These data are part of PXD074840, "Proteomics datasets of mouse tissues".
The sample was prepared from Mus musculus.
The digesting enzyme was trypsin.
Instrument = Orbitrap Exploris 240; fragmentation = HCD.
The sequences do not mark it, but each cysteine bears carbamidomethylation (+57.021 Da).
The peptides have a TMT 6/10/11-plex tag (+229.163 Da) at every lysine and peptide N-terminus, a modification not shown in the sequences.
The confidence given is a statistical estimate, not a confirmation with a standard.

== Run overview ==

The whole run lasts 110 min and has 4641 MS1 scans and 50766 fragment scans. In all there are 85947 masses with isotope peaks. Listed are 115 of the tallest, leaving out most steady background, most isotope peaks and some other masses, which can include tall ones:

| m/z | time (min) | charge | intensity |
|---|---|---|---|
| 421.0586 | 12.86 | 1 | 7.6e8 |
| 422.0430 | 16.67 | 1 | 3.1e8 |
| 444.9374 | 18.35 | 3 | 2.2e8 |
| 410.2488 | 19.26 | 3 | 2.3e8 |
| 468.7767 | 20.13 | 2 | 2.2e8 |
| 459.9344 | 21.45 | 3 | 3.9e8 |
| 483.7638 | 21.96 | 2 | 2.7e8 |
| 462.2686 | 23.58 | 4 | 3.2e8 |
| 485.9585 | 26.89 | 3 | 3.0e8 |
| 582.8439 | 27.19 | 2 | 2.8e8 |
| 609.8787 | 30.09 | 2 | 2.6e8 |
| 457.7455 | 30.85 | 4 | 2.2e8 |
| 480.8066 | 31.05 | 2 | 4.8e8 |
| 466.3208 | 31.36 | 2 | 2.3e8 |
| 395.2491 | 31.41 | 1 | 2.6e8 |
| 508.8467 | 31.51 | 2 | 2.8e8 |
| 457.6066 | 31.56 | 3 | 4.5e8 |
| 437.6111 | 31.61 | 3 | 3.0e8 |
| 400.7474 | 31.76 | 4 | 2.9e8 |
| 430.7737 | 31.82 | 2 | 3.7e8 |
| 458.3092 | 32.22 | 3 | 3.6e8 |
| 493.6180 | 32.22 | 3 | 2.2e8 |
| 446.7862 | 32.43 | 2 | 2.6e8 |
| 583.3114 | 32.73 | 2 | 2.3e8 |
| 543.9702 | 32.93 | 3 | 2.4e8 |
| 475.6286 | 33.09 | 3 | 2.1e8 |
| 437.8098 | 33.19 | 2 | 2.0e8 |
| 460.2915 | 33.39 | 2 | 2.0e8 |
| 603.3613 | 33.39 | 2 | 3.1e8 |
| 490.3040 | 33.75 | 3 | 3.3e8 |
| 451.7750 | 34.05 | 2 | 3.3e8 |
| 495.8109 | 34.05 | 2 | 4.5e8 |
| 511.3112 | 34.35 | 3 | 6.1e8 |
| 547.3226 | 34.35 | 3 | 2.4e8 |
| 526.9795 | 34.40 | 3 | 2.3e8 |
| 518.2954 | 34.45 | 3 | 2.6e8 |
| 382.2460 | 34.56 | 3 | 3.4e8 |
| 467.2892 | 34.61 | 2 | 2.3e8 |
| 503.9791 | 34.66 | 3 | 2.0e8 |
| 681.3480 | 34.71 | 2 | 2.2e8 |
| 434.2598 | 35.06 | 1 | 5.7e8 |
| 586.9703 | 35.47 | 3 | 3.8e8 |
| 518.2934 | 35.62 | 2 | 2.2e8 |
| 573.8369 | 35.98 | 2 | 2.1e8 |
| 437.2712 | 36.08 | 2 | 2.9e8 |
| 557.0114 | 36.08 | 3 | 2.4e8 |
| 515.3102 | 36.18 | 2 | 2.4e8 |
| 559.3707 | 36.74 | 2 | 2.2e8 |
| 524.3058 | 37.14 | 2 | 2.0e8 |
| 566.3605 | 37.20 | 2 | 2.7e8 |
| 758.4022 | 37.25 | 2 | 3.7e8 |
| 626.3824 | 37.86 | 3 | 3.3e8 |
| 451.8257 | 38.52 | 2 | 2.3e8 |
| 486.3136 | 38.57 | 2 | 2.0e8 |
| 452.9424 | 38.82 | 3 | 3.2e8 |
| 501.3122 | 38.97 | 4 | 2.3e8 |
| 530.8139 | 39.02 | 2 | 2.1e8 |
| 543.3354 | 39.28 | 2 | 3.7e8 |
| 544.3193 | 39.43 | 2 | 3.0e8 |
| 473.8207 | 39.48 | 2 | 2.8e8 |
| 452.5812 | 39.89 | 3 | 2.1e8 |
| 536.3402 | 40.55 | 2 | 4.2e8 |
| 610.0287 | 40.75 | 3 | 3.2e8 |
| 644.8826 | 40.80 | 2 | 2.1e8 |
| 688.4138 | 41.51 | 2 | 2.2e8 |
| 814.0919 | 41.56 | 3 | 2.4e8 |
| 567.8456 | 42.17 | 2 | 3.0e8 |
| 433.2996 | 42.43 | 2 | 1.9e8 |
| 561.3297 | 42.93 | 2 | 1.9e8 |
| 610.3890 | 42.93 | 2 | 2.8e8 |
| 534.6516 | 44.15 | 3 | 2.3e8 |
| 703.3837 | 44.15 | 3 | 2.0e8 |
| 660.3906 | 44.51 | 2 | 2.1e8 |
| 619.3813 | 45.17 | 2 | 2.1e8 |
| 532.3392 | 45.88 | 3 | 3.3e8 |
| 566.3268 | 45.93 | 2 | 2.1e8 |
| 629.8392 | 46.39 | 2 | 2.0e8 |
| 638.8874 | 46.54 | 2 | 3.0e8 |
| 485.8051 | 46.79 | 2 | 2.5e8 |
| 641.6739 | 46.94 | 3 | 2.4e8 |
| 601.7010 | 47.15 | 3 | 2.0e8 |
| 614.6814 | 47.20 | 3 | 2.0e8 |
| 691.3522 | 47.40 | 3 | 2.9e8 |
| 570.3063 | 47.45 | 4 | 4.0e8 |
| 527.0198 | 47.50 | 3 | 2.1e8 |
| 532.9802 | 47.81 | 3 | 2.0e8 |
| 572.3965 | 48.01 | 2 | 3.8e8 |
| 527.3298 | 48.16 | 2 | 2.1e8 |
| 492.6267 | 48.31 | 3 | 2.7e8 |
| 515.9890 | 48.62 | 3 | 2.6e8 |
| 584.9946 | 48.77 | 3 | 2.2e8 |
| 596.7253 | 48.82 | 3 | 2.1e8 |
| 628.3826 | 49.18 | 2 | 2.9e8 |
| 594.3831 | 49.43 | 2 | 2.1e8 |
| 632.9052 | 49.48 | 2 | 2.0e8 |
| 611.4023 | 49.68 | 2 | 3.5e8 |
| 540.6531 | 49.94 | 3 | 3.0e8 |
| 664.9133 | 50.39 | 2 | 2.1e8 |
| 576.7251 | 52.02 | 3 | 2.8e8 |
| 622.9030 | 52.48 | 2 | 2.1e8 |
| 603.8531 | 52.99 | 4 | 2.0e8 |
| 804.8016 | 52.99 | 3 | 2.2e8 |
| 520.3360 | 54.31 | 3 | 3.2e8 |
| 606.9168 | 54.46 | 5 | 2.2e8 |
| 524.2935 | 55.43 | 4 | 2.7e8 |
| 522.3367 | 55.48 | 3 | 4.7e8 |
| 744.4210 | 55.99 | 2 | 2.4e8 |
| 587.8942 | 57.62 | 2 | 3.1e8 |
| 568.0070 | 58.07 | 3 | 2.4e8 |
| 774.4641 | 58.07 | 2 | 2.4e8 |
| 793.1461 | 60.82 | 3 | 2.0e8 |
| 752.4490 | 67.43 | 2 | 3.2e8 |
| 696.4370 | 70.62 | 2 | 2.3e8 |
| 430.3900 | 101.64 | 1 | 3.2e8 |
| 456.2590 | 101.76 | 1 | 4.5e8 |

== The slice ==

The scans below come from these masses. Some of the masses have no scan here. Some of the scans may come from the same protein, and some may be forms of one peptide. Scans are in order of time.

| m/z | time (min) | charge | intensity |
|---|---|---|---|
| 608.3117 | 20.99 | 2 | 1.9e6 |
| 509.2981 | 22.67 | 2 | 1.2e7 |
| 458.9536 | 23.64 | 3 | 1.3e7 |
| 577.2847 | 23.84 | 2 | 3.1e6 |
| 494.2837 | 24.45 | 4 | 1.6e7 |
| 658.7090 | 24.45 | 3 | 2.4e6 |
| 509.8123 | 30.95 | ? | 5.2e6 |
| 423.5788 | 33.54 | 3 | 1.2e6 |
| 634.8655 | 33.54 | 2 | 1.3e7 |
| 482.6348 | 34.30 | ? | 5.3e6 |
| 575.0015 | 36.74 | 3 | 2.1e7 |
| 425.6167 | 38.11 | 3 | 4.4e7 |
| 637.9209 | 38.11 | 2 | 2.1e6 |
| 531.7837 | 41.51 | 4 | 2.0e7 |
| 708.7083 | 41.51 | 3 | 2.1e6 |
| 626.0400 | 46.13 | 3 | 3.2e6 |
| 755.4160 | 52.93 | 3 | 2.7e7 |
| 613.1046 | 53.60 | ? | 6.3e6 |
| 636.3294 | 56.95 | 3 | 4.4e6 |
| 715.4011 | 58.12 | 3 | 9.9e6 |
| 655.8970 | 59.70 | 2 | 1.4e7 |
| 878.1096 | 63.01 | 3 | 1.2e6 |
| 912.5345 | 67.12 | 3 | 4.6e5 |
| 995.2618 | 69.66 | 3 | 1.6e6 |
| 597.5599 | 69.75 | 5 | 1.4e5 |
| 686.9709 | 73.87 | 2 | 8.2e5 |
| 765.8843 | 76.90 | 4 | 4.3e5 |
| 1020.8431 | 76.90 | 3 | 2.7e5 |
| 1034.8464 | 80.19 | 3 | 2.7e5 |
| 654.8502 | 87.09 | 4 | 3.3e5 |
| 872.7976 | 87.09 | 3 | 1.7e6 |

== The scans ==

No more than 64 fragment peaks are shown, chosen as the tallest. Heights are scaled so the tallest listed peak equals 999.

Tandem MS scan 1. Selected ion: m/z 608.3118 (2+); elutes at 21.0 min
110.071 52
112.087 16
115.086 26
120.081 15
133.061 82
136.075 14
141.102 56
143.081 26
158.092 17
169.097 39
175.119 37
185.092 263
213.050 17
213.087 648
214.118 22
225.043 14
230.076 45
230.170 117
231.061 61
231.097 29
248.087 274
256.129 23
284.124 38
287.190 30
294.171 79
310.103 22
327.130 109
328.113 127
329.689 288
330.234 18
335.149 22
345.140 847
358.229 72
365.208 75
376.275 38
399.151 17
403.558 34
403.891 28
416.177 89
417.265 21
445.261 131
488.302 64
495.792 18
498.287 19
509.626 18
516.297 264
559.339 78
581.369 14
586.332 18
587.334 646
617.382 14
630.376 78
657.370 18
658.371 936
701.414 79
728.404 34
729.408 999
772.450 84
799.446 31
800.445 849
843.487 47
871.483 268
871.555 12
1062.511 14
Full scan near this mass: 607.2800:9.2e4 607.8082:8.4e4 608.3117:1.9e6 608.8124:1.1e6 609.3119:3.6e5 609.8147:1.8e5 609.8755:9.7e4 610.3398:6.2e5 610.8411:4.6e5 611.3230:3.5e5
Candidate sequences:
#1 GASAAAAAAPDN (confidence 99%)
Source protein: Selenide, water dikinase 2 (Sephs2, P97364)
Fragment matches: 729.408 -> b7, 658.371 -> b6, 800.445 -> b8, 345.140 -> y3, 213.087 -> int(PD), 587.334 -> b5, 248.087 -> y2, 871.483 -> b9, 516.297 -> b4, 185.092 -> int(PD-CO), 445.261 -> b3, 328.113 -> y3-NH3, 230.170 -> whole tag, 327.130 -> y3-H2O, 416.177 -> y4, 772.450 -> a8, 133.061 -> y1, 701.414 -> a7, 630.376 -> a6, 559.339 -> a5, 358.229 -> b2, 488.302 -> a4, 231.061 -> y2-NH3, 141.102 -> int(AP-CO), 843.487 -> a9, 230.076 -> y2-H2O, 169.097 -> int(AP), 284.124 -> int(APD), 287.190 -> b1, 115.086 -> int(AA-CO), 143.081 -> int(AA), 214.118 -> int(AAA), 417.265 -> a3, 498.287 -> b4-H2O, 330.234 -> a2, 399.151 -> y4-NH3

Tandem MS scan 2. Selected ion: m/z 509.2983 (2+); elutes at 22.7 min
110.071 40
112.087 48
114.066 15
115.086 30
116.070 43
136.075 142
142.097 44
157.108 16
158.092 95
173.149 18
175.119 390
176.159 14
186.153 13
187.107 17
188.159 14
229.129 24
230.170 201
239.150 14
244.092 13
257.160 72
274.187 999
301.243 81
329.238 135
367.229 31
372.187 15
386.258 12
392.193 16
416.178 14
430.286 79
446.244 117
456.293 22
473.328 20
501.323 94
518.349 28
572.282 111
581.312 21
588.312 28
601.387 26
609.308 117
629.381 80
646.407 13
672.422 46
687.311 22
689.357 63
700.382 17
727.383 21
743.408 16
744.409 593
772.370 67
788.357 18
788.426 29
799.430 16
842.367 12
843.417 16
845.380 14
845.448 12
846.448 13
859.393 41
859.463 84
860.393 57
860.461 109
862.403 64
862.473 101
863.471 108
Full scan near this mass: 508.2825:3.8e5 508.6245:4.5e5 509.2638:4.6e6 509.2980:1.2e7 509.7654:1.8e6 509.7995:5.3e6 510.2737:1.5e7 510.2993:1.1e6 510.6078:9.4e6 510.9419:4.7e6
Candidate sequences:
#1 VTAQDVR (confidence 99%)
Source protein: Moesin (Msn, P26041)
Fragment matches: 274.187 -> y2, 744.409 -> b5, 175.119 -> y1, 230.170 -> whole tag, 329.238 -> b1, 158.092 -> y1-NH3, 501.323 -> b3, 301.243 -> a1, 629.381 -> b4, 430.286 -> b2, 257.160 -> y2-NH3, 689.357 -> y6, 112.087 -> immonium R-NH3, 588.312 -> y5, 601.387 -> a4, 727.383 -> b5-NH3, 473.328 -> a3, 157.108 -> y1-H2O, 372.187 -> y3-NH3, 416.178 -> int(TAQD), 244.092 -> int(QD)

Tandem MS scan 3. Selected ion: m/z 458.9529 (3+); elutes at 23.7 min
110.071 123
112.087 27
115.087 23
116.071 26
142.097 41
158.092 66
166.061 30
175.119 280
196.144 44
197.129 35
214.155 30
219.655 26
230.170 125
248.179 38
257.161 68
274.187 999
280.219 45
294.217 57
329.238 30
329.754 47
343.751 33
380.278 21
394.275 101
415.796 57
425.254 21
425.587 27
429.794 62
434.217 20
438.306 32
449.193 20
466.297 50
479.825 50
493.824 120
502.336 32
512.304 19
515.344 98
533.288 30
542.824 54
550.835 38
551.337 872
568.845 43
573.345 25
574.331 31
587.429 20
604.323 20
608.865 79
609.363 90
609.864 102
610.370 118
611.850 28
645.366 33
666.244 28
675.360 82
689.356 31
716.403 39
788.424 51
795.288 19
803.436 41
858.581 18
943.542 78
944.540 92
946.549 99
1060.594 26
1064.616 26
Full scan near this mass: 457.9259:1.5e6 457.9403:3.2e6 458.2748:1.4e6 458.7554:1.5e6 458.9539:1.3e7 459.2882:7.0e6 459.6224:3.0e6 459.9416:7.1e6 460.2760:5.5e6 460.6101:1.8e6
Relative to scan 2, the neutral mass is about 357.25 Da heavier. The peaks in common include that scan's y1, y2 and y6. Moved by the same mass: that scan's b3 to 858.581 (b4 here).
Candidate sequences:
#1 KVTAQDVR (confidence 99%)
Source protein: Moesin (Msn, P26041)
Fragment matches: 274.187 -> y2, 551.337 -> b6^2, 175.119 -> y1, 230.170 -> whole tag, 493.824 -> b5^2, 394.275 -> b3^2, 257.161 -> y2-NH3, 158.092 -> y1-NH3, 429.794 -> b4^2, 294.217 -> b1^2, 542.824 -> b6-NH3^2, 788.424 -> y7, 343.751 -> b2^2, 689.356 -> y6, 112.087 -> immonium R-NH3, 587.429 -> b1, 858.581 -> b4

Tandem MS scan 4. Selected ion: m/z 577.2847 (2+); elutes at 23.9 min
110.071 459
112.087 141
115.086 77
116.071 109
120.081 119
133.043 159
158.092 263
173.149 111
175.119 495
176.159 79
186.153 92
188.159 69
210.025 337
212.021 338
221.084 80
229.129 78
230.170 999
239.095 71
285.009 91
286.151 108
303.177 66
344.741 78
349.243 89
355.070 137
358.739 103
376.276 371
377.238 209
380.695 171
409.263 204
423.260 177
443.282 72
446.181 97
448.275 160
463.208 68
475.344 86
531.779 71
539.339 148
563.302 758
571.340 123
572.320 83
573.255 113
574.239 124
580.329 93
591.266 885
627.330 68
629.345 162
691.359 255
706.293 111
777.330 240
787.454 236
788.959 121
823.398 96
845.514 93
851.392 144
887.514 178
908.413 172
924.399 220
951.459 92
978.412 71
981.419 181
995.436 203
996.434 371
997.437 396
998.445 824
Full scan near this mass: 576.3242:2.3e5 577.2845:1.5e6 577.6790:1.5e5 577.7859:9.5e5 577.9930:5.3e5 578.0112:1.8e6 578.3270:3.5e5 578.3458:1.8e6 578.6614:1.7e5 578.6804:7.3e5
Candidate sequences:
#1 FADQCGAR (confidence 99%)
Source protein: Solute carrier family 22 member 18 (Slc67a1, Q78KK3)
Fragment matches: 230.170 -> whole tag, 591.266 -> y5, 563.302 -> b3, 175.119 -> y1, 158.092 -> y1-NH3, 691.359 -> b4, 777.330 -> y7, 377.238 -> b1, 908.413 -> b6, 448.275 -> b2, 133.043 -> immonium C(cam), 851.392 -> b5, 112.087 -> immonium R-NH3, 574.239 -> y5-NH3, 120.081 -> immonium F, 706.293 -> y6, 286.151 -> y3-NH3, 446.181 -> y4-NH3, 823.398 -> a5, 349.243 -> a1, 229.129 -> y2-NH3, 463.208 -> y4, 303.177 -> y3

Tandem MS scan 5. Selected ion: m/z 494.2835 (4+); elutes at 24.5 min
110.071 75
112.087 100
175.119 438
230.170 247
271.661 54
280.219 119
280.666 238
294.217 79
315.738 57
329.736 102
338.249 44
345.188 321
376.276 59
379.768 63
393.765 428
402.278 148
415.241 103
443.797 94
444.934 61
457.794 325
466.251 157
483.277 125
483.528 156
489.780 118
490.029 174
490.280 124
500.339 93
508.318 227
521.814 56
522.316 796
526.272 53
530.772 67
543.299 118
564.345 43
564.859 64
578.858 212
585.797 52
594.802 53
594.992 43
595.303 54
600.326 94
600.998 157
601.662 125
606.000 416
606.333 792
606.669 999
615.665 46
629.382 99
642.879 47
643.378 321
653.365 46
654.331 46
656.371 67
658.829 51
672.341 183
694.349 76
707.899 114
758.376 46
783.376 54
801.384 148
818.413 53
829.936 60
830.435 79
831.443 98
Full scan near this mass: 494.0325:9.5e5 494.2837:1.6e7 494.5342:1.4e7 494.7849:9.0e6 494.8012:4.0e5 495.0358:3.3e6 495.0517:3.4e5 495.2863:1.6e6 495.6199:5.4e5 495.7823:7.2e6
Candidate sequences:
#1 KAQQELEEQTRR (confidence 99%)
Source protein: Moesin (Msn, P26041)
Fragment matches: 522.316 -> b5^2, 175.119 -> y1, 393.765 -> b3^2, 457.794 -> b4^2, 345.188 -> y5^2, 643.378 -> b7^2, 230.170 -> whole tag, 280.666 -> y4^2, 578.858 -> b6^2, 672.341 -> y5-NH3, 490.029 -> precursor-NH3^4, 466.251 -> y7^2, 801.384 -> y6-NH3, 490.280 -> precursor-NH3^4+i, 489.780 -> precursor-H2O^4, 543.299 -> y4-NH3, 707.899 -> b8^2, 415.241 -> y3-NH3, 329.736 -> b2^2, 112.087 -> immonium R-NH3, 294.217 -> b1^2, 694.349 -> y11^2, 530.772 -> y8^2, 595.303 -> y9^2+i, 271.661 -> y4-H2O^2, 594.802 -> y9^2, 818.413 -> y6, 585.797 -> y9-H2O^2, 658.829 -> y10^2

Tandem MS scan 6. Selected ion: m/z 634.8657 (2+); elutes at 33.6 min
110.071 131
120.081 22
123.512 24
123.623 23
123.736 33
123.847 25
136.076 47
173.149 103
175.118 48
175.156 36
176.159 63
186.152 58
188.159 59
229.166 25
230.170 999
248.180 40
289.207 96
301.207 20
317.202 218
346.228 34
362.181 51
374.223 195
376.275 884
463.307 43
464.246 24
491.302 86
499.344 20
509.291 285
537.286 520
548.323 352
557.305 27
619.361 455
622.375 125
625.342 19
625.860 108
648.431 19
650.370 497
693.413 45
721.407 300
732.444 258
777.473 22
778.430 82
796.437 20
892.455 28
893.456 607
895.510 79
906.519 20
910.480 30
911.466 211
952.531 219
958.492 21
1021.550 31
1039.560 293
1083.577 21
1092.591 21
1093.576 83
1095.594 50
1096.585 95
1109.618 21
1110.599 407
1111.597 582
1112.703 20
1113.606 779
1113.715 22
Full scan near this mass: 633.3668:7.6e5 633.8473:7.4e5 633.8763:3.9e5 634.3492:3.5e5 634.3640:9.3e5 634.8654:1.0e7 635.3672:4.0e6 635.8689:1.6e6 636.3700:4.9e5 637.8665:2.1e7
Candidate sequences:
#1 SGYLAGDK (confidence 99%)
Source protein: Moesin (Msn, P26041)
Fragment matches: 230.170 -> whole tag, 376.275 -> y1, 893.456 -> b7, 537.286 -> b3, 650.370 -> b4, 619.361 -> y4, 548.323 -> y3, 721.407 -> b5, 509.291 -> a3, 732.444 -> y5, 952.531 -> y7, 317.202 -> b1, 374.223 -> b2, 622.375 -> a4, 625.860 -> precursor-H2O^2, 289.207 -> a1, 491.302 -> y2, 778.430 -> b6, 895.510 -> y6, 136.076 -> immonium Y, 693.413 -> a5, 346.228 -> a2

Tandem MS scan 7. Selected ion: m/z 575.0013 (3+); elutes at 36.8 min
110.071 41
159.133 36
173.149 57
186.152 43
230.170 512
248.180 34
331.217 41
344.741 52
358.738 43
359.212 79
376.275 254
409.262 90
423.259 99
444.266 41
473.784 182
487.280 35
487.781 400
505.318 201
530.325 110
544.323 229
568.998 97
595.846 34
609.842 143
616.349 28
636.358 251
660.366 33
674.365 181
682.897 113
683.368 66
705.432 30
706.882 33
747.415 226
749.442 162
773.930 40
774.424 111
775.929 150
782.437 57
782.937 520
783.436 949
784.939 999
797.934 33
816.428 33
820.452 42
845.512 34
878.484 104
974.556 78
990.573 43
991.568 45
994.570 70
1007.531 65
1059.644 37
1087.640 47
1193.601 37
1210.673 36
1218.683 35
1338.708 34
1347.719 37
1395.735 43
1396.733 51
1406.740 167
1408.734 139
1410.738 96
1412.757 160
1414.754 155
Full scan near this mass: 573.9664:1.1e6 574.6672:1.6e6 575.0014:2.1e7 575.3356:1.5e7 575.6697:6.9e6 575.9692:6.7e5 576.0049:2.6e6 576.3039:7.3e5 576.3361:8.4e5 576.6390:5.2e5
Candidate sequences:
#1 EKEELMEK (confidence 99%)
Source protein: Moesin (Msn, P26041)
Fragment matches: 230.170 -> whole tag, 487.781 -> b4^2, 376.275 -> y1, 636.358 -> y3, 544.323 -> b5^2, 505.318 -> y2, 674.365 -> b7^2, 749.442 -> y4, 609.842 -> b6^2, 682.897 -> y7^2, 878.484 -> y5, 423.259 -> b3^2, 568.998 -> precursor-H2O^3, 359.212 -> b1, 974.556 -> b4, 1007.531 -> y6, 1087.640 -> b5, 358.738 -> b2^2, 331.217 -> a1, 1347.719 -> b7, 1059.644 -> a5, 1218.683 -> b6, 845.512 -> b3, 616.349 -> int(KEE)

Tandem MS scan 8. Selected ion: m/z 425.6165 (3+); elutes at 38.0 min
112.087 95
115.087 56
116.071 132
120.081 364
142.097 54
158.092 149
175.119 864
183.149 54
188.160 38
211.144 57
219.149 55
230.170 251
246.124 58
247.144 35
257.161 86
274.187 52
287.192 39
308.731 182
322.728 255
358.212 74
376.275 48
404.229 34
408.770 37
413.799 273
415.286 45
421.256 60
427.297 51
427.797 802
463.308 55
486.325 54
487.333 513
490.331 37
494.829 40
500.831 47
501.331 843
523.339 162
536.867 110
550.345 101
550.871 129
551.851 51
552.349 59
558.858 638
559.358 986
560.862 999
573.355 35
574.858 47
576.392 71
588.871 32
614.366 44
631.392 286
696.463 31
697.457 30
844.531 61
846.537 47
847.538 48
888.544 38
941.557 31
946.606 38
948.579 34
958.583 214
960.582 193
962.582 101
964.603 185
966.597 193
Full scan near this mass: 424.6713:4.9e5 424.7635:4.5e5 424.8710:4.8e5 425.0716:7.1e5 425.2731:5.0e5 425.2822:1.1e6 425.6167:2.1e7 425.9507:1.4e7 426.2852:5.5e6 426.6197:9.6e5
Candidate sequences:
#1 GKPLFVR (confidence 99%)
Source protein: Cytochrome b-c1 complex subunit Rieske, mitochondrial (Uqcrfs1, Q9CR68)
Fragment matches: 175.119 -> y1, 501.331 -> b5^2, 427.797 -> b4^2, 120.081 -> immonium F, 631.392 -> y5, 322.728 -> b2^2, 230.170 -> whole tag, 158.092 -> y1-NH3, 550.871 -> b6^2, 112.087 -> immonium R-NH3, 257.161 -> y2-NH3, 358.212 -> int(PLF), 421.256 -> y3, 274.187 -> y2, 614.366 -> y5-NH3, 494.829 -> y6^2, 287.192 -> b1, 404.229 -> y3-NH3

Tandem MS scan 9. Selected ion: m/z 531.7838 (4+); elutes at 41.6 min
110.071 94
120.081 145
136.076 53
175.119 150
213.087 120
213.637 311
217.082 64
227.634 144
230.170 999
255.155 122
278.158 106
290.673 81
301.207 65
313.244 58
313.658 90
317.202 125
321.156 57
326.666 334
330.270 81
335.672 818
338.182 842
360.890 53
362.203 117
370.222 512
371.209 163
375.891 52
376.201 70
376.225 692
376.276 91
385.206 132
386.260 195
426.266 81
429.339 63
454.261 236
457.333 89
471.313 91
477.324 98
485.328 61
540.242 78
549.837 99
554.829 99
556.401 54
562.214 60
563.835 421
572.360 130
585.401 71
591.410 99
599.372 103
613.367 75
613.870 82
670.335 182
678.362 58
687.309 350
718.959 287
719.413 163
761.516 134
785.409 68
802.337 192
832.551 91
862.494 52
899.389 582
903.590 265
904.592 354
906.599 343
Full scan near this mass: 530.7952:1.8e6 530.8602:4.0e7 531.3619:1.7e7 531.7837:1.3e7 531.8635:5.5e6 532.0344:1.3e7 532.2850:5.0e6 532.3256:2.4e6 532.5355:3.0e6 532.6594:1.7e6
Candidate sequences:
#1 SHTDVKVPDFSDYR (confidence 99%)
Source protein: Cytochrome b-c1 complex subunit Rieske, mitochondrial (Uqcrfs1, Q9CR68)
Fragment matches: 230.170 -> whole tag, 338.182 -> y2, 335.672 -> b4^2, 376.225 -> b6^3, 899.389 -> y7, 563.835 -> b6^2, 687.309 -> y5, 326.666 -> b4-H2O^2, 454.261 -> b2, 802.337 -> y6, 670.335 -> b4, 719.413 -> b9^2, 175.119 -> y1, 120.081 -> immonium F, 227.634 -> b2^2, 385.206 -> b5^2, 572.360 -> int(DVK), 317.202 -> b1, 213.087 -> int(PD), 278.158 -> b3^2, 554.829 -> b6-H2O^2, 110.071 -> immonium H, 457.333 -> int(VK), 613.870 -> b7^2+i, 426.266 -> a2, 540.242 -> y4, 613.367 -> b7^2, 376.201 -> b5-H2O^2, 785.409 -> y11^2, 217.082 -> int(TD), 429.339 -> int(VK-CO), 562.214 -> int(PDFSD), 678.362 -> y9^2, 321.156 -> y2-NH3, 556.401 -> int(VKV), 136.076 -> immonium Y

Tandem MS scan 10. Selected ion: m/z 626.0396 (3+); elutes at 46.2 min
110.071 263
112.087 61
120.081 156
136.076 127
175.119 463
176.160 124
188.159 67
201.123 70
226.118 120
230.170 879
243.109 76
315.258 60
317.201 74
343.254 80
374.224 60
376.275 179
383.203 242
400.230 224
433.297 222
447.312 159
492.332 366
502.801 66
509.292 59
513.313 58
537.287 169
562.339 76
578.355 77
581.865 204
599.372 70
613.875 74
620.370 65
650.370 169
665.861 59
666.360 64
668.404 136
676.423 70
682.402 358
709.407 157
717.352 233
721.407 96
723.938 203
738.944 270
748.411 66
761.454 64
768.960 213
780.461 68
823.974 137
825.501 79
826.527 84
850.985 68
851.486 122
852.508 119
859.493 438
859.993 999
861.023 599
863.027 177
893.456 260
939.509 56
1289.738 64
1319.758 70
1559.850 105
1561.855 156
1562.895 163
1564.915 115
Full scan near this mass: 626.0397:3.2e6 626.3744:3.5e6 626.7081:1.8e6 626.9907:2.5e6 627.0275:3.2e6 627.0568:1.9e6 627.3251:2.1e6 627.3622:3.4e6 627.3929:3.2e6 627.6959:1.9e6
Compared with scan 6, this peptide measures about 607.38 Da heavier. Shared peaks include scan 6's b1, b2, b3, b4, b5 and b7.
Candidate sequences:
#1 SGYLAGDKLLPQR (confidence 99%)
Source protein: Moesin (Msn, P26041)
Fragment matches: 230.170 -> whole tag, 175.119 -> y1, 492.332 -> y6^2, 682.402 -> b9^2, 738.944 -> b10^2, 893.456 -> b7, 383.203 -> y3-NH3, 400.230 -> y3, 650.370 -> b4, 537.287 -> b3, 136.076 -> immonium Y, 721.407 -> b5, 578.355 -> y8^2, 317.201 -> b1, 613.875 -> y9^2, 780.461 -> y12^2, 620.370 -> precursor-NH3^3, 112.087 -> immonium R-NH3, 374.224 -> b2, 509.292 -> a3, 513.313 -> y4

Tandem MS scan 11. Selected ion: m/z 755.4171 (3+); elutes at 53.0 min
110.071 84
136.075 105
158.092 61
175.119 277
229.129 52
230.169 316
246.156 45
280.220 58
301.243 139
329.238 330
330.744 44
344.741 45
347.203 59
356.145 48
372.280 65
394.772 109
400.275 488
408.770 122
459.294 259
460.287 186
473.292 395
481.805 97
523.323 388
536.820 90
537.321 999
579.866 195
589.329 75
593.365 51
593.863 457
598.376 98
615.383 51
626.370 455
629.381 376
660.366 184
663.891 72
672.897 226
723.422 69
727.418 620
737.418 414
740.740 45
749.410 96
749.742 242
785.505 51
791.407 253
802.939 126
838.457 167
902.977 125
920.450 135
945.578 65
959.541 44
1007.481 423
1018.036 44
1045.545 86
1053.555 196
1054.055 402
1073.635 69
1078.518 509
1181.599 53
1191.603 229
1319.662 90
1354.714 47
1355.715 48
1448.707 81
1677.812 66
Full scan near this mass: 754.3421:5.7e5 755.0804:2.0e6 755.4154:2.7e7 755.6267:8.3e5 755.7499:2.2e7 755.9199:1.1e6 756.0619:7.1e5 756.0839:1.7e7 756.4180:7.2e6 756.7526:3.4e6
Candidate sequences:
#1 KTQEQLASEMAELTAR (confidence 99%)
Source protein: Moesin (Msn, P26041)
Fragment matches: 537.321 -> b5^2, 1078.518 -> y10, 593.863 -> b6^2, 1007.481 -> y9, 737.418 -> b9^2, 473.292 -> b4^2, 629.381 -> b7^2, 230.169 -> whole tag, 175.119 -> y1, 791.407 -> y7, 749.742 -> precursor-NH3^3, 1191.603 -> y11, 672.897 -> b8^2, 460.287 -> y4, 660.366 -> y6, 838.457 -> b11^2, 920.450 -> y8, 802.939 -> b10^2, 902.977 -> b12^2, 408.770 -> b3^2, 749.410 -> precursor-H2O^3, 1319.662 -> y12, 1448.707 -> y13, 589.329 -> y5, 663.891 -> b8-H2O^2, 1073.635 -> b5, 1677.812 -> y15, 945.578 -> b4, 158.092 -> y1-NH3, 347.203 -> y3, 229.129 -> y2-NH3, 246.156 -> y2, 344.741 -> b2^2

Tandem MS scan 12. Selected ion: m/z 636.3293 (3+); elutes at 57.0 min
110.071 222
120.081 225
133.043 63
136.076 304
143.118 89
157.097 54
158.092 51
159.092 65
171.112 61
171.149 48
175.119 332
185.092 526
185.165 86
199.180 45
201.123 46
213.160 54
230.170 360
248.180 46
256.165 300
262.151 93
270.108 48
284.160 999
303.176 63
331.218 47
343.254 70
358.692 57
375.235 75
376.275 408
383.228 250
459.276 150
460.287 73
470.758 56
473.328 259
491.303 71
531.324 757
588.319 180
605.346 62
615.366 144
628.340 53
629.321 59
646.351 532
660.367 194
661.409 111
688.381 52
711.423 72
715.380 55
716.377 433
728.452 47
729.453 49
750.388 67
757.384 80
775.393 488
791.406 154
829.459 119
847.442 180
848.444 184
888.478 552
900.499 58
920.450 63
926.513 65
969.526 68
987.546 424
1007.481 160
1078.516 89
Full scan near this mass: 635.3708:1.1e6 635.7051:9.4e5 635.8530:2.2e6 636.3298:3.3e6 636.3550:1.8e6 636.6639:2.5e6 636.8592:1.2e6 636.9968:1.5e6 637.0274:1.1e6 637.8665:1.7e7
Compared with scan 11, this peptide measures about 357.26 Da lighter. Shared peaks include scan 11's y1, y4, y6, y7, y8, y9 and y10. Shifted by that mass: that scan's b4 to 588.319 (b3 here), b5 to 716.377 (b4 here).
Candidate sequences:
#1 TQEQLASEMAELTAR (confidence 98%)
Source protein: Moesin (Msn, P26041)
Fragment matches: 716.377 -> b4, 230.170 -> whole tag, 175.119 -> y1, 660.367 -> y6, 588.319 -> b3, 1007.481 -> y9, 791.406 -> y7, 459.276 -> b2, 829.459 -> b5, 1078.516 -> y10, 460.287 -> y4, 969.526 -> b7-H2O, 920.450 -> y8, 900.499 -> b6, 688.381 -> a4, 158.092 -> y1-NH3, 331.218 -> b1

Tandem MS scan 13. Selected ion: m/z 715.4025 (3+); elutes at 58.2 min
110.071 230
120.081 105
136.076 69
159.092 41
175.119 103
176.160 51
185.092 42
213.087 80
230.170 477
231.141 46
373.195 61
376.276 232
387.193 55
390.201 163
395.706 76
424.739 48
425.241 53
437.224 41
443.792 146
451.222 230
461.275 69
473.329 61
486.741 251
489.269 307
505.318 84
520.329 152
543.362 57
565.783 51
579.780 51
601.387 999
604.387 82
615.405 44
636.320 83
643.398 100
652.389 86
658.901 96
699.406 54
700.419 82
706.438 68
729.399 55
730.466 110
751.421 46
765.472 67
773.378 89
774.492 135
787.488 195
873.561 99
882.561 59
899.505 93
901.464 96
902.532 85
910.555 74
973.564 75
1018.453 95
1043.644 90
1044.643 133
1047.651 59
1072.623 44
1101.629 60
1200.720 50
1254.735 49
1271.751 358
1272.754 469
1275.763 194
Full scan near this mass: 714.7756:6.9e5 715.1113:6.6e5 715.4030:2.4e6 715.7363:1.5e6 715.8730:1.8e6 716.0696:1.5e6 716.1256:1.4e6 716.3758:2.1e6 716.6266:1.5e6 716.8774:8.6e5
Candidate sequences:
#1 YGEGHQAWIVGIVEK (confidence 99%)
Source protein: Selenide, water dikinase 2 (Sephs2, P97364)
Fragment matches: 230.170 -> whole tag, 486.741 -> b7^2, 376.276 -> y1, 110.071 -> immonium H, 451.222 -> b6^2, 774.492 -> y5, 873.561 -> y6, 773.378 -> b5, 505.318 -> y2, 636.320 -> b4, 604.387 -> y3, 136.076 -> immonium Y, 387.193 -> b5^2, 579.780 -> b8^2, 159.092 -> immonium W

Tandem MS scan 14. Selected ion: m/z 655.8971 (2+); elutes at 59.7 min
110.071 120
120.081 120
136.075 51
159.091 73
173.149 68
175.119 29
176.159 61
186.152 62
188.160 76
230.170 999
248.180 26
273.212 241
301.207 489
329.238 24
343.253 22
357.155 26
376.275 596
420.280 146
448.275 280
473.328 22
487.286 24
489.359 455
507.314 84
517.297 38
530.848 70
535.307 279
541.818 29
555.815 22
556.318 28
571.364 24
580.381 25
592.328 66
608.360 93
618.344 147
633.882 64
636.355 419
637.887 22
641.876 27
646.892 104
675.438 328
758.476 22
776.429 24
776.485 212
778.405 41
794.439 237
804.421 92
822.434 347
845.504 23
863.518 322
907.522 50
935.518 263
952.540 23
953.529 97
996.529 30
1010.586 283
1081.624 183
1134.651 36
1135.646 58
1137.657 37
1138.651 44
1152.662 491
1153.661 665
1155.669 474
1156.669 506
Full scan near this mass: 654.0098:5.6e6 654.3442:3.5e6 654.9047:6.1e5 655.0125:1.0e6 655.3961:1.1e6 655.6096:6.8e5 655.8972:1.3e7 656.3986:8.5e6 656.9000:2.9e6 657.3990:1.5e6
Candidate sequences:
#1 AFSTWLK (confidence 99%)
Source protein: Moesin (Msn, P26041)
Fragment matches: 230.170 -> whole tag, 376.275 -> y1, 301.207 -> b1, 489.359 -> y2, 636.355 -> b4, 822.434 -> b5, 675.438 -> y3, 863.518 -> y5, 1010.586 -> y6, 448.275 -> b2, 535.307 -> b3, 935.518 -> b6, 273.212 -> a1, 794.439 -> a5, 776.485 -> y4, 618.344 -> b4-H2O, 420.280 -> a2, 120.081 -> immonium F, 646.892 -> precursor-H2O^2, 608.360 -> a4, 804.421 -> b5-H2O, 507.314 -> a3, 159.091 -> immonium W, 907.522 -> a6, 517.297 -> b3-H2O, 845.504 -> y5-H2O, 758.476 -> y4-H2O

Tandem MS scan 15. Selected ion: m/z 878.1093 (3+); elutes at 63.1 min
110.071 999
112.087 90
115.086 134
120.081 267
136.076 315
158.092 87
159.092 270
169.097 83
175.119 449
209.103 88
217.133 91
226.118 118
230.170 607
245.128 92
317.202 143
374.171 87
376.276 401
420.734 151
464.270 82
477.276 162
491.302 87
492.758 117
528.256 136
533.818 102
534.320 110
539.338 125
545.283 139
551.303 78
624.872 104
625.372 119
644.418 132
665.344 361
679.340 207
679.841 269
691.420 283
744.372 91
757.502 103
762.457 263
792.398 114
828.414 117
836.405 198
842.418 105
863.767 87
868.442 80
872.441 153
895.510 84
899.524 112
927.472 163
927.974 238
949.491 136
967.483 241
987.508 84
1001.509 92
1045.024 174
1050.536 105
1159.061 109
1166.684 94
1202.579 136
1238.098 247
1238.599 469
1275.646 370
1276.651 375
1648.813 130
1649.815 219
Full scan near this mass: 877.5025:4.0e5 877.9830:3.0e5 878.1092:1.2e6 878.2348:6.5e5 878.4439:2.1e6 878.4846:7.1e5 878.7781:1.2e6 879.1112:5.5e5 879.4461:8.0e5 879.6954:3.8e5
Candidate sequences:
#1 SFSNYRPFEPQTLGFSPSWR (confidence 99%)
Source protein: Selenide, water dikinase 2 (Sephs2, P97364)
Fragment matches: 230.170 -> whole tag, 175.119 -> y1, 1276.651 -> y11+i, 1275.646 -> y11, 665.344 -> b4, 136.076 -> immonium Y, 159.092 -> immonium W, 679.841 -> b9^2+i, 120.081 -> immonium F, 967.483 -> b6-NH3, 927.974 -> b14^2+i, 1649.815 -> y14+i, 679.340 -> b9^2, 836.405 -> y7, 927.472 -> b14^2, 872.441 -> precursor-NH3^3, 317.202 -> b1, 545.283 -> y4, 528.256 -> y4-NH3, 949.491 -> y8, 1648.813 -> y14, 492.758 -> b6^2, 828.414 -> b5, 842.418 -> b12^2, 1050.536 -> y9, 112.087 -> immonium R-NH3, 158.092 -> y1-NH3, 374.171 -> int(PFE), 464.270 -> b2, 551.303 -> b3

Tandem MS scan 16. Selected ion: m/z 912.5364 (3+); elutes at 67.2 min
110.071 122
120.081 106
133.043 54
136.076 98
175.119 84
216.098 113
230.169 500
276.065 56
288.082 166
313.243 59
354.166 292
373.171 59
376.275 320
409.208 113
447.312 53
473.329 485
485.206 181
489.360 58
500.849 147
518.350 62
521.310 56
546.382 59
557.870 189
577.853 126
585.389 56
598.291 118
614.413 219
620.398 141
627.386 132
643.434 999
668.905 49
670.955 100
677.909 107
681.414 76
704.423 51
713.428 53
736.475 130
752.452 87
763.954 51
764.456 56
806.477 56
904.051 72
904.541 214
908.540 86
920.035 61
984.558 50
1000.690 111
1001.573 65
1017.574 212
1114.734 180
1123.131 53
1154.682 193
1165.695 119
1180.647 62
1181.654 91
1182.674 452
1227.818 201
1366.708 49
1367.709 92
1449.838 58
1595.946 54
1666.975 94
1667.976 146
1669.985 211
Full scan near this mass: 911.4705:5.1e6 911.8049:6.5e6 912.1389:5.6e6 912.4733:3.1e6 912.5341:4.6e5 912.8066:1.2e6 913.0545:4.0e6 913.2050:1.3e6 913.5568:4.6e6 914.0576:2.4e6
Candidate sequences:
#1 KGFSYLVTATTTVGVAYAAK (confidence 99%)
Source protein: Cytochrome b-c1 complex subunit Rieske, mitochondrial (Uqcrfs1, Q9CR68)
Fragment matches: 230.169 -> whole tag, 376.275 -> y1, 627.386 -> b7^2, 577.853 -> b6^2, 677.909 -> b8^2, 120.081 -> immonium F, 136.076 -> immonium Y, 752.452 -> y5, 908.540 -> y7, 681.414 -> y4, 518.350 -> y3, 521.310 -> b5^2, 764.456 -> b10^2+i, 713.428 -> b9^2, 447.312 -> y2, 704.423 -> b9-H2O^2, 763.954 -> b10^2, 668.905 -> b8-H2O^2

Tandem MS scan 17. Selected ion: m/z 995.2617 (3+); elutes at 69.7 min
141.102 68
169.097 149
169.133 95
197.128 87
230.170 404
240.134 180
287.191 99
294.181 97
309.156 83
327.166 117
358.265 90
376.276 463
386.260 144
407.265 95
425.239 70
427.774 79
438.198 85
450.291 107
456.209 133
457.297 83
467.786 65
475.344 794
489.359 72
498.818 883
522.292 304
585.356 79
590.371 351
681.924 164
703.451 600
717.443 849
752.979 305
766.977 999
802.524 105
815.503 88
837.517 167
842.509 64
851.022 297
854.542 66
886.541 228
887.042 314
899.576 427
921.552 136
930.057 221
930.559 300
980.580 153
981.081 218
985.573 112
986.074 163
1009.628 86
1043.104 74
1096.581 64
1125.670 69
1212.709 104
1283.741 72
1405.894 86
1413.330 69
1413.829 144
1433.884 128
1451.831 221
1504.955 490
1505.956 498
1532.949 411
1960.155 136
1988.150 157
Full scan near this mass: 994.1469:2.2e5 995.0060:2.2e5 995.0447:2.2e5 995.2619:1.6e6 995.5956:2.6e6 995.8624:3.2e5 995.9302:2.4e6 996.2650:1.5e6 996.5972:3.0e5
Candidate sequences:
#1 GVAGALRPLLQGAVPAASEPPVLDVK (confidence 99%)
Source protein: Cytochrome b-c1 complex subunit Rieske, mitochondrial (Uqcrfs1, Q9CR68)
Fragment matches: 766.977 -> b14^2, 498.818 -> y7^2, 717.443 -> b13^2, 475.344 -> y2, 703.451 -> y4, 1505.956 -> a14+i, 1504.955 -> a14, 376.276 -> y1, 899.576 -> y6, 1532.949 -> b14, 230.170 -> whole tag, 590.371 -> y3, 887.042 -> b17^2+i, 522.292 -> int(PPVLD), 930.559 -> b18^2+i, 851.022 -> b16^2, 886.541 -> b17^2, 1451.831 -> y12, 930.057 -> b18^2, 240.134 -> int(PAA), 837.517 -> b7-NH3, 681.924 -> b12^2, 986.074 -> b19-H2O^2+i, 1988.150 -> b19, 169.097 -> int(PA), 386.260 -> b2, 921.552 -> b18-NH3^2, 1960.155 -> a19, 456.209 -> int(PAASE), 1433.884 -> b13, 327.166 -> int(PAAS), 985.573 -> b19-H2O^2, 450.291 -> y6^2, 802.524 -> y5, 1212.709 -> y9, 287.191 -> b1, 294.181 -> int(PPV), 407.265 -> int(PPVL), 169.133 -> int(VP-CO), 358.265 -> a2, 815.503 -> b15^2, 197.128 -> int(VP), 457.297 -> b3, 585.356 -> b5, 427.774 -> b7^2, 1043.104 -> b20^2, 1283.741 -> y10, 425.239 -> int(PVLD), 1125.670 -> y8, 141.102 -> int(PA-CO), 854.542 -> b7, 467.786 -> b8-NH3^2, 842.509 -> b16-NH3^2

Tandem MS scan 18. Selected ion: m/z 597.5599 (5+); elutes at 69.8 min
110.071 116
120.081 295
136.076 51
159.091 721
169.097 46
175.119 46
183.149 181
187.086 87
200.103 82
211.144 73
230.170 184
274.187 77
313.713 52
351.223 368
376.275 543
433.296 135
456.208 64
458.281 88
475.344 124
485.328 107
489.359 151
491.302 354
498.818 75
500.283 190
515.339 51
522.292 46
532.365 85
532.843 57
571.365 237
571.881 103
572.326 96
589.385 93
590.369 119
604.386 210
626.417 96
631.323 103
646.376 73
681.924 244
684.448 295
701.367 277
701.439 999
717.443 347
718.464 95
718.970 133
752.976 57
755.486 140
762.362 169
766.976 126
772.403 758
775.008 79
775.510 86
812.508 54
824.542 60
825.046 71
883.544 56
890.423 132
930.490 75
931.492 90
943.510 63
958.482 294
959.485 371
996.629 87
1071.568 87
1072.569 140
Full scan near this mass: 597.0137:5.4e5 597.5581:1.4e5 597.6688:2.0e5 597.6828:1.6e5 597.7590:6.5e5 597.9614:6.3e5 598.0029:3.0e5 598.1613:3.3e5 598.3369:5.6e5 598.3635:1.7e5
The same neutral mass as scan 17, in a different charge state and at about the same time. The peaks in common include that scan's b12^2, b13^2, b14^2, y1, y2, y3 and y7^2.
Candidate sequences:
#1 GVAGALRPLLQGAVPAASEPPVLDVK (confidence 90%)
Source protein: Cytochrome b-c1 complex subunit Rieske, mitochondrial (Uqcrfs1, Q9CR68)
Fragment matches: 376.275 -> y1, 717.443 -> b13^2, 681.924 -> b12^2, 230.170 -> whole tag, 766.976 -> b14^2, 475.344 -> y2, 590.369 -> y3, 589.385 -> b10^2, 996.629 -> y7, 498.818 -> y7^2, 532.843 -> b9^2

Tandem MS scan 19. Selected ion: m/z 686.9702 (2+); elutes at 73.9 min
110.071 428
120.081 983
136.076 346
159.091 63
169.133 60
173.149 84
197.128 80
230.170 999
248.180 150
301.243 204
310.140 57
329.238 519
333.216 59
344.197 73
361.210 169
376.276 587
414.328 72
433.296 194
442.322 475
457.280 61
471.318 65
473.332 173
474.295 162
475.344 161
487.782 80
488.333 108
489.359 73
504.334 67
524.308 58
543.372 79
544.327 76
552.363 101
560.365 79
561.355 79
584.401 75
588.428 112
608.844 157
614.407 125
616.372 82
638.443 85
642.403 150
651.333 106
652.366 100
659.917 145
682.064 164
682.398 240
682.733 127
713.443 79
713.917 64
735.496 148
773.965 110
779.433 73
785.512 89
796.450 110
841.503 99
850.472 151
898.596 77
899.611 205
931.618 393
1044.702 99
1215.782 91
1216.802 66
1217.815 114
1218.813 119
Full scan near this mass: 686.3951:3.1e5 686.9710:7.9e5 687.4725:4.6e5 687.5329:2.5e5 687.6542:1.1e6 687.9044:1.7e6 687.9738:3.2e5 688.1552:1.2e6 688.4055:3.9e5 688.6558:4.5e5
Candidate sequences:
#1 VLPVFLVK (confidence 99%)
Source protein: Solute carrier family 22 member 18 (Slc67a1, Q78KK3)
Fragment matches: 230.170 -> whole tag, 120.081 -> immonium F, 376.276 -> y1, 329.238 -> b1, 442.322 -> b2, 931.618 -> y6, 301.243 -> a1, 475.344 -> y2, 735.496 -> y4, 588.428 -> y3, 1044.702 -> y7, 785.512 -> b5, 638.443 -> b4, 898.596 -> b6, 344.197 -> int(PVF), 414.328 -> a2, 457.280 -> int(LPVF)

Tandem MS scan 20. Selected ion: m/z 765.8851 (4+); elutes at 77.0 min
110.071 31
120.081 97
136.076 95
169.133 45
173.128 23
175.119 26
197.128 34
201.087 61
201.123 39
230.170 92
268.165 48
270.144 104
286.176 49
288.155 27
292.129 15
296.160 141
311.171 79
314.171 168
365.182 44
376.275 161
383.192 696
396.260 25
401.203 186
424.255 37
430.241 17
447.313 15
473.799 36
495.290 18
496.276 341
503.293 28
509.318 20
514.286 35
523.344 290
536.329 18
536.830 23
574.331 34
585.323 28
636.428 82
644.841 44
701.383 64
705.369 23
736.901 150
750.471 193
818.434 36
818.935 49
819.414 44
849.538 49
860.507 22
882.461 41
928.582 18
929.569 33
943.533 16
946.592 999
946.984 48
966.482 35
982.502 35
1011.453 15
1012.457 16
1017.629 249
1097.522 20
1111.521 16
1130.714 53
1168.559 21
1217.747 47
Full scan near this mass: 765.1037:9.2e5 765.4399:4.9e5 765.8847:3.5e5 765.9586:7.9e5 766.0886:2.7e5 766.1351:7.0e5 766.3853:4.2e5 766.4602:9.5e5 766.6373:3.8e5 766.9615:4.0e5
Candidate sequences:
#1 MVVSREEVELAYQEAMFNMATLNR (confidence 99%)
Source protein: Selenide, water dikinase 2 (Sephs2, P97364)
Fragment matches: 401.203 -> y7-H2O^2, 736.901 -> b11^2, 120.081 -> immonium F, 136.076 -> immonium Y, 230.170 -> whole tag, 701.383 -> b10^2, 818.935 -> b12^2+i, 946.984 -> b14^2, 819.414 -> y7, 644.841 -> b9^2, 882.461 -> b13^2, 818.434 -> b12^2, 966.482 -> y8, 982.502 -> b15^2, 574.331 -> y5, 503.293 -> y4, 175.119 -> y1, 705.369 -> y6, 1168.559 -> y10, 1097.522 -> y9

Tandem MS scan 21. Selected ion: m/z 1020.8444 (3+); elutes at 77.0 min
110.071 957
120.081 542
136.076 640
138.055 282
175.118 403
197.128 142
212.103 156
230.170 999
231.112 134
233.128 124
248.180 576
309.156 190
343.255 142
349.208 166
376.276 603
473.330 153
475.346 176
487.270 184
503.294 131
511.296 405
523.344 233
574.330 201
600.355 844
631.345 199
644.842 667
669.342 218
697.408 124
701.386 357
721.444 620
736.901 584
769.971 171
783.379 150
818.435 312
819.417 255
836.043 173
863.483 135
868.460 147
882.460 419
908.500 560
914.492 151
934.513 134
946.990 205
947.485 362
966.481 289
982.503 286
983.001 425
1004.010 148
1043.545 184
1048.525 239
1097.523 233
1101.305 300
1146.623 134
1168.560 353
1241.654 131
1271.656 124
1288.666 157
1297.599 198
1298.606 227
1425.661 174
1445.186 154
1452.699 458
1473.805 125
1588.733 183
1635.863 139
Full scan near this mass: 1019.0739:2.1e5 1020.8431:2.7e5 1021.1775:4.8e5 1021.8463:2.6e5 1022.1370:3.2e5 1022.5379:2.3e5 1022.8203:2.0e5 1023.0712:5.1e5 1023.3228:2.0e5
The same neutral mass as scan 20, at another charge and at about the same time. Recurring here: scan 20's b15^2, y1, y4, y5, y7, y8, y9 and y10.
Candidate sequences:
#1 MVVSREEVELAYQEAMFNMATLNR (confidence 99%)
Source protein: Selenide, water dikinase 2 (Sephs2, P97364)
Fragment matches: 230.170 -> whole tag, 644.842 -> b9^2, 136.076 -> immonium Y, 736.901 -> b11^2, 120.081 -> immonium F, 983.001 -> b15^2+i, 882.460 -> b13^2, 175.118 -> y1, 947.485 -> b14^2+i, 701.386 -> b10^2, 1168.560 -> y10, 818.435 -> b12^2, 966.481 -> y8, 982.503 -> b15^2, 819.417 -> y7, 1097.523 -> y9, 1298.606 -> y11+i, 946.990 -> b14^2, 574.330 -> y5, 1297.599 -> y11, 1043.545 -> b7-NH3, 1588.733 -> y13, 1425.661 -> y12, 1288.666 -> b9, 914.492 -> b6-NH3, 1635.863 -> b12, 503.294 -> y4, 1271.656 -> b9-NH3

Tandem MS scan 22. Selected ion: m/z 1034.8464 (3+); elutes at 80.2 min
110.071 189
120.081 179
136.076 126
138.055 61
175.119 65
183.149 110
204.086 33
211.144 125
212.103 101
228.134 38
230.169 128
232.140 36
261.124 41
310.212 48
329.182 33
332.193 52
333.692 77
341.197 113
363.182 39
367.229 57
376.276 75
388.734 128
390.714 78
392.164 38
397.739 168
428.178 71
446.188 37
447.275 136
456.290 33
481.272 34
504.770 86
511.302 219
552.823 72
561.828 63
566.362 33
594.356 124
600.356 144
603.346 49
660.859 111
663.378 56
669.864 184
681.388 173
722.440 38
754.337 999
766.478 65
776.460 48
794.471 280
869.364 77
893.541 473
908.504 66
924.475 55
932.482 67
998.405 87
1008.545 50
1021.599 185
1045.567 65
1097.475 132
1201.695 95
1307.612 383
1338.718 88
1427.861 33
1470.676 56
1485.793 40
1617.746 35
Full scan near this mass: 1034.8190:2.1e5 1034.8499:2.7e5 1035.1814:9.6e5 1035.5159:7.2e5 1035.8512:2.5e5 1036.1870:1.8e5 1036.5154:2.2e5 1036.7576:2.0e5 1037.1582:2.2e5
Candidate sequences:
#1 HGGLSLVQTTDFFYPLVEDPYMMGR (confidence 99%)
Source protein: Selenide, water dikinase 2 (Sephs2, P97364)
Fragment matches: 754.337 -> y6, 893.541 -> b7, 1307.612 -> y11, 794.471 -> b6, 511.302 -> b8^2, 110.071 -> immonium H, 1021.599 -> b8, 669.864 -> b11^2, 120.081 -> immonium F, 681.388 -> b5, 397.739 -> b6^2, 447.275 -> b7^2, 1097.475 -> y9, 230.169 -> whole tag, 388.734 -> b6-H2O^2, 136.076 -> immonium Y, 211.144 -> int(PL), 594.356 -> b4, 341.197 -> b5^2, 660.859 -> b11-H2O^2, 183.149 -> int(PL-CO), 1338.718 -> b11, 998.405 -> y8, 869.364 -> y7, 552.823 -> b9-H2O^2, 175.119 -> y1, 766.478 -> a6, 561.828 -> b9^2, 367.229 -> b1, 1470.676 -> y12, 663.378 -> b5-H2O, 332.193 -> b5-H2O^2, 603.346 -> b10-H2O^2, 776.460 -> b6-H2O, 310.212 -> int(PLV), 261.124 -> int(YP), 1485.793 -> b12, 363.182 -> y3, 228.134 -> int(VQ), 392.164 -> int(PYM), 446.188 -> int(QTTD), 232.140 -> y2, 1617.746 -> y13, 481.272 -> b3, 329.182 -> int(VQT), 566.362 -> a4

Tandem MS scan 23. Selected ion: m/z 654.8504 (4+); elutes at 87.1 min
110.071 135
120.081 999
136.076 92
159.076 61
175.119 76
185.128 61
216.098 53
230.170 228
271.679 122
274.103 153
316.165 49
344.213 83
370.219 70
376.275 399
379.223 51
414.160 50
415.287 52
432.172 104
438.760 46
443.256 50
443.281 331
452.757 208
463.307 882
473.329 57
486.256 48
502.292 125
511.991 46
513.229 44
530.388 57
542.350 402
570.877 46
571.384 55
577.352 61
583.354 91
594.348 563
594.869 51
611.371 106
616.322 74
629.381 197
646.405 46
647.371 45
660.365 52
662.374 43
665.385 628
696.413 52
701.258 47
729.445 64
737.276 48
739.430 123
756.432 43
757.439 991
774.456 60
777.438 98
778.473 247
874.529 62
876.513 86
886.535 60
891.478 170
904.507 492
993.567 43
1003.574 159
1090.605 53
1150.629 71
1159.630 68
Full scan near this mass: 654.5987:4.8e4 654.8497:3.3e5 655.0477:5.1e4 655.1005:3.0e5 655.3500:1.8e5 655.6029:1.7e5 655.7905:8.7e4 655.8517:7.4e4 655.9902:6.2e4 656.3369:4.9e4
Candidate sequences:
#1 NVVSQFVSSMSASADVLAMSK (confidence 99%)
Source protein: Cytochrome b-c1 complex subunit Rieske, mitochondrial (Uqcrfs1, Q9CR68)
Fragment matches: 120.081 -> immonium F, 757.439 -> b5, 463.307 -> y2, 665.385 -> y4, 594.348 -> y3, 904.507 -> b6, 542.350 -> b3, 376.275 -> y1, 443.281 -> b2, 778.473 -> y5, 230.170 -> whole tag, 629.381 -> b4, 1003.574 -> b7, 274.103 -> int(SAD), 739.430 -> b5-H2O, 611.371 -> b4-H2O, 876.513 -> a6, 344.213 -> b1, 1150.629 -> y9, 1159.630 -> b9-H2O, 729.445 -> a5, 159.076 -> int(SA), 185.128 -> int(LA), 216.098 -> int(SQ), 1090.605 -> b8, 415.287 -> a2, 647.371 -> y4-H2O

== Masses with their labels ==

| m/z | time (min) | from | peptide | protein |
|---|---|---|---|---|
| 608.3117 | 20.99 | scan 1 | GASAAAAAAPDN | Sephs2 |
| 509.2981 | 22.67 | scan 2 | VTAQDVR | Msn |
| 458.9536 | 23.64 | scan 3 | KVTAQDVR | Msn |
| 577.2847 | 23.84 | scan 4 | FADQCGAR | Slc67a1 |
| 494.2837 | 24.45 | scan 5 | KAQQELEEQTRR | Msn |
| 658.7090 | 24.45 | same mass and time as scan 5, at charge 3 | KAQQELEEQTRR | Msn |
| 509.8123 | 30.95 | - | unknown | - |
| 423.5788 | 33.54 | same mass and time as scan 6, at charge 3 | SGYLAGDK | Msn |
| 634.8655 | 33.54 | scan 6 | SGYLAGDK | Msn |
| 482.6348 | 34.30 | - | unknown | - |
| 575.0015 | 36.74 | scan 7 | EKEELMEK | Msn |
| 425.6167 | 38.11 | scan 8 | GKPLFVR | Uqcrfs1 |
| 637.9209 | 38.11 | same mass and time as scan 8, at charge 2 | GKPLFVR | Uqcrfs1 |
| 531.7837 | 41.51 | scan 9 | SHTDVKVPDFSDYR | Uqcrfs1 |
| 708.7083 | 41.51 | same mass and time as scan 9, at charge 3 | SHTDVKVPDFSDYR | Uqcrfs1 |
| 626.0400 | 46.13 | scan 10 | SGYLAGDKLLPQR | Msn |
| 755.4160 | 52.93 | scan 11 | KTQEQLASEMAELTAR | Msn |
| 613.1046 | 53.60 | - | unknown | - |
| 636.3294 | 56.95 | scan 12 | TQEQLASEMAELTAR | Msn |
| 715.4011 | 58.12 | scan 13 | YGEGHQAWIVGIVEK | Sephs2 |
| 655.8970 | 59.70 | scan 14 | AFSTWLK | Msn |
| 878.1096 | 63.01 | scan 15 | SFSNYRPFEPQTLGFSPSWR | Sephs2 |
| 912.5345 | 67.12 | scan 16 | KGFSYLVTATTTVGVAYAAK | Uqcrfs1 |
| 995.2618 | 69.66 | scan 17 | GVAGALRPLLQGAVPAASEPPVLDVK | Uqcrfs1 |
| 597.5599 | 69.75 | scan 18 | GVAGALRPLLQGAVPAASEPPVLDVK | Uqcrfs1 |
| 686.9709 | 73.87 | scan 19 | VLPVFLVK | Slc67a1 |
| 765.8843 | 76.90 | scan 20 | MVVSREEVELAYQEAMFNMATLNR | Sephs2 |
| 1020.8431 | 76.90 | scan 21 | MVVSREEVELAYQEAMFNMATLNR | Sephs2 |
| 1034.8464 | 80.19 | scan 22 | HGGLSLVQTTDFFYPLVEDPYMMGR | Sephs2 |
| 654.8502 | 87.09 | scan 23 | NVVSQFVSSMSASADVLAMSK | Uqcrfs1 |
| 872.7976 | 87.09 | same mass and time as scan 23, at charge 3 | NVVSQFVSSMSASADVLAMSK | Uqcrfs1 |

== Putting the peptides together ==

- Scans 1, 13, 15, 20, 21 and 22: 5 peptides of Selenide, water dikinase 2 (Sephs2, P97364). These scans cover residues 34-53, 131-155, 280-303, 398-412 and 432-443 of its 452 residues.
- Scans 2, 3, 5, 6, 7, 10, 11, 12 and 14: 9 peptides of Moesin (Msn, P26041). These scans cover residues 54-60, 64-71, 144-156, 343-350, 360-371 and 412-427 of its 577 residues.
- Scans 4 and 19: 2 peptides of Solute carrier family 22 member 18 (Slc67a1, Q78KK3). These scans cover residues 66-73 and 222-229 of its 406 residues.
- Scans 8, 9, 16, 17, 18 and 23: 5 peptides of Cytochrome b-c1 complex subunit Rieske, mitochondrial (Uqcrfs1, Q9CR68). These scans cover residues 21-46, 79-92, 111-151 and 171-177 of its 274 residues.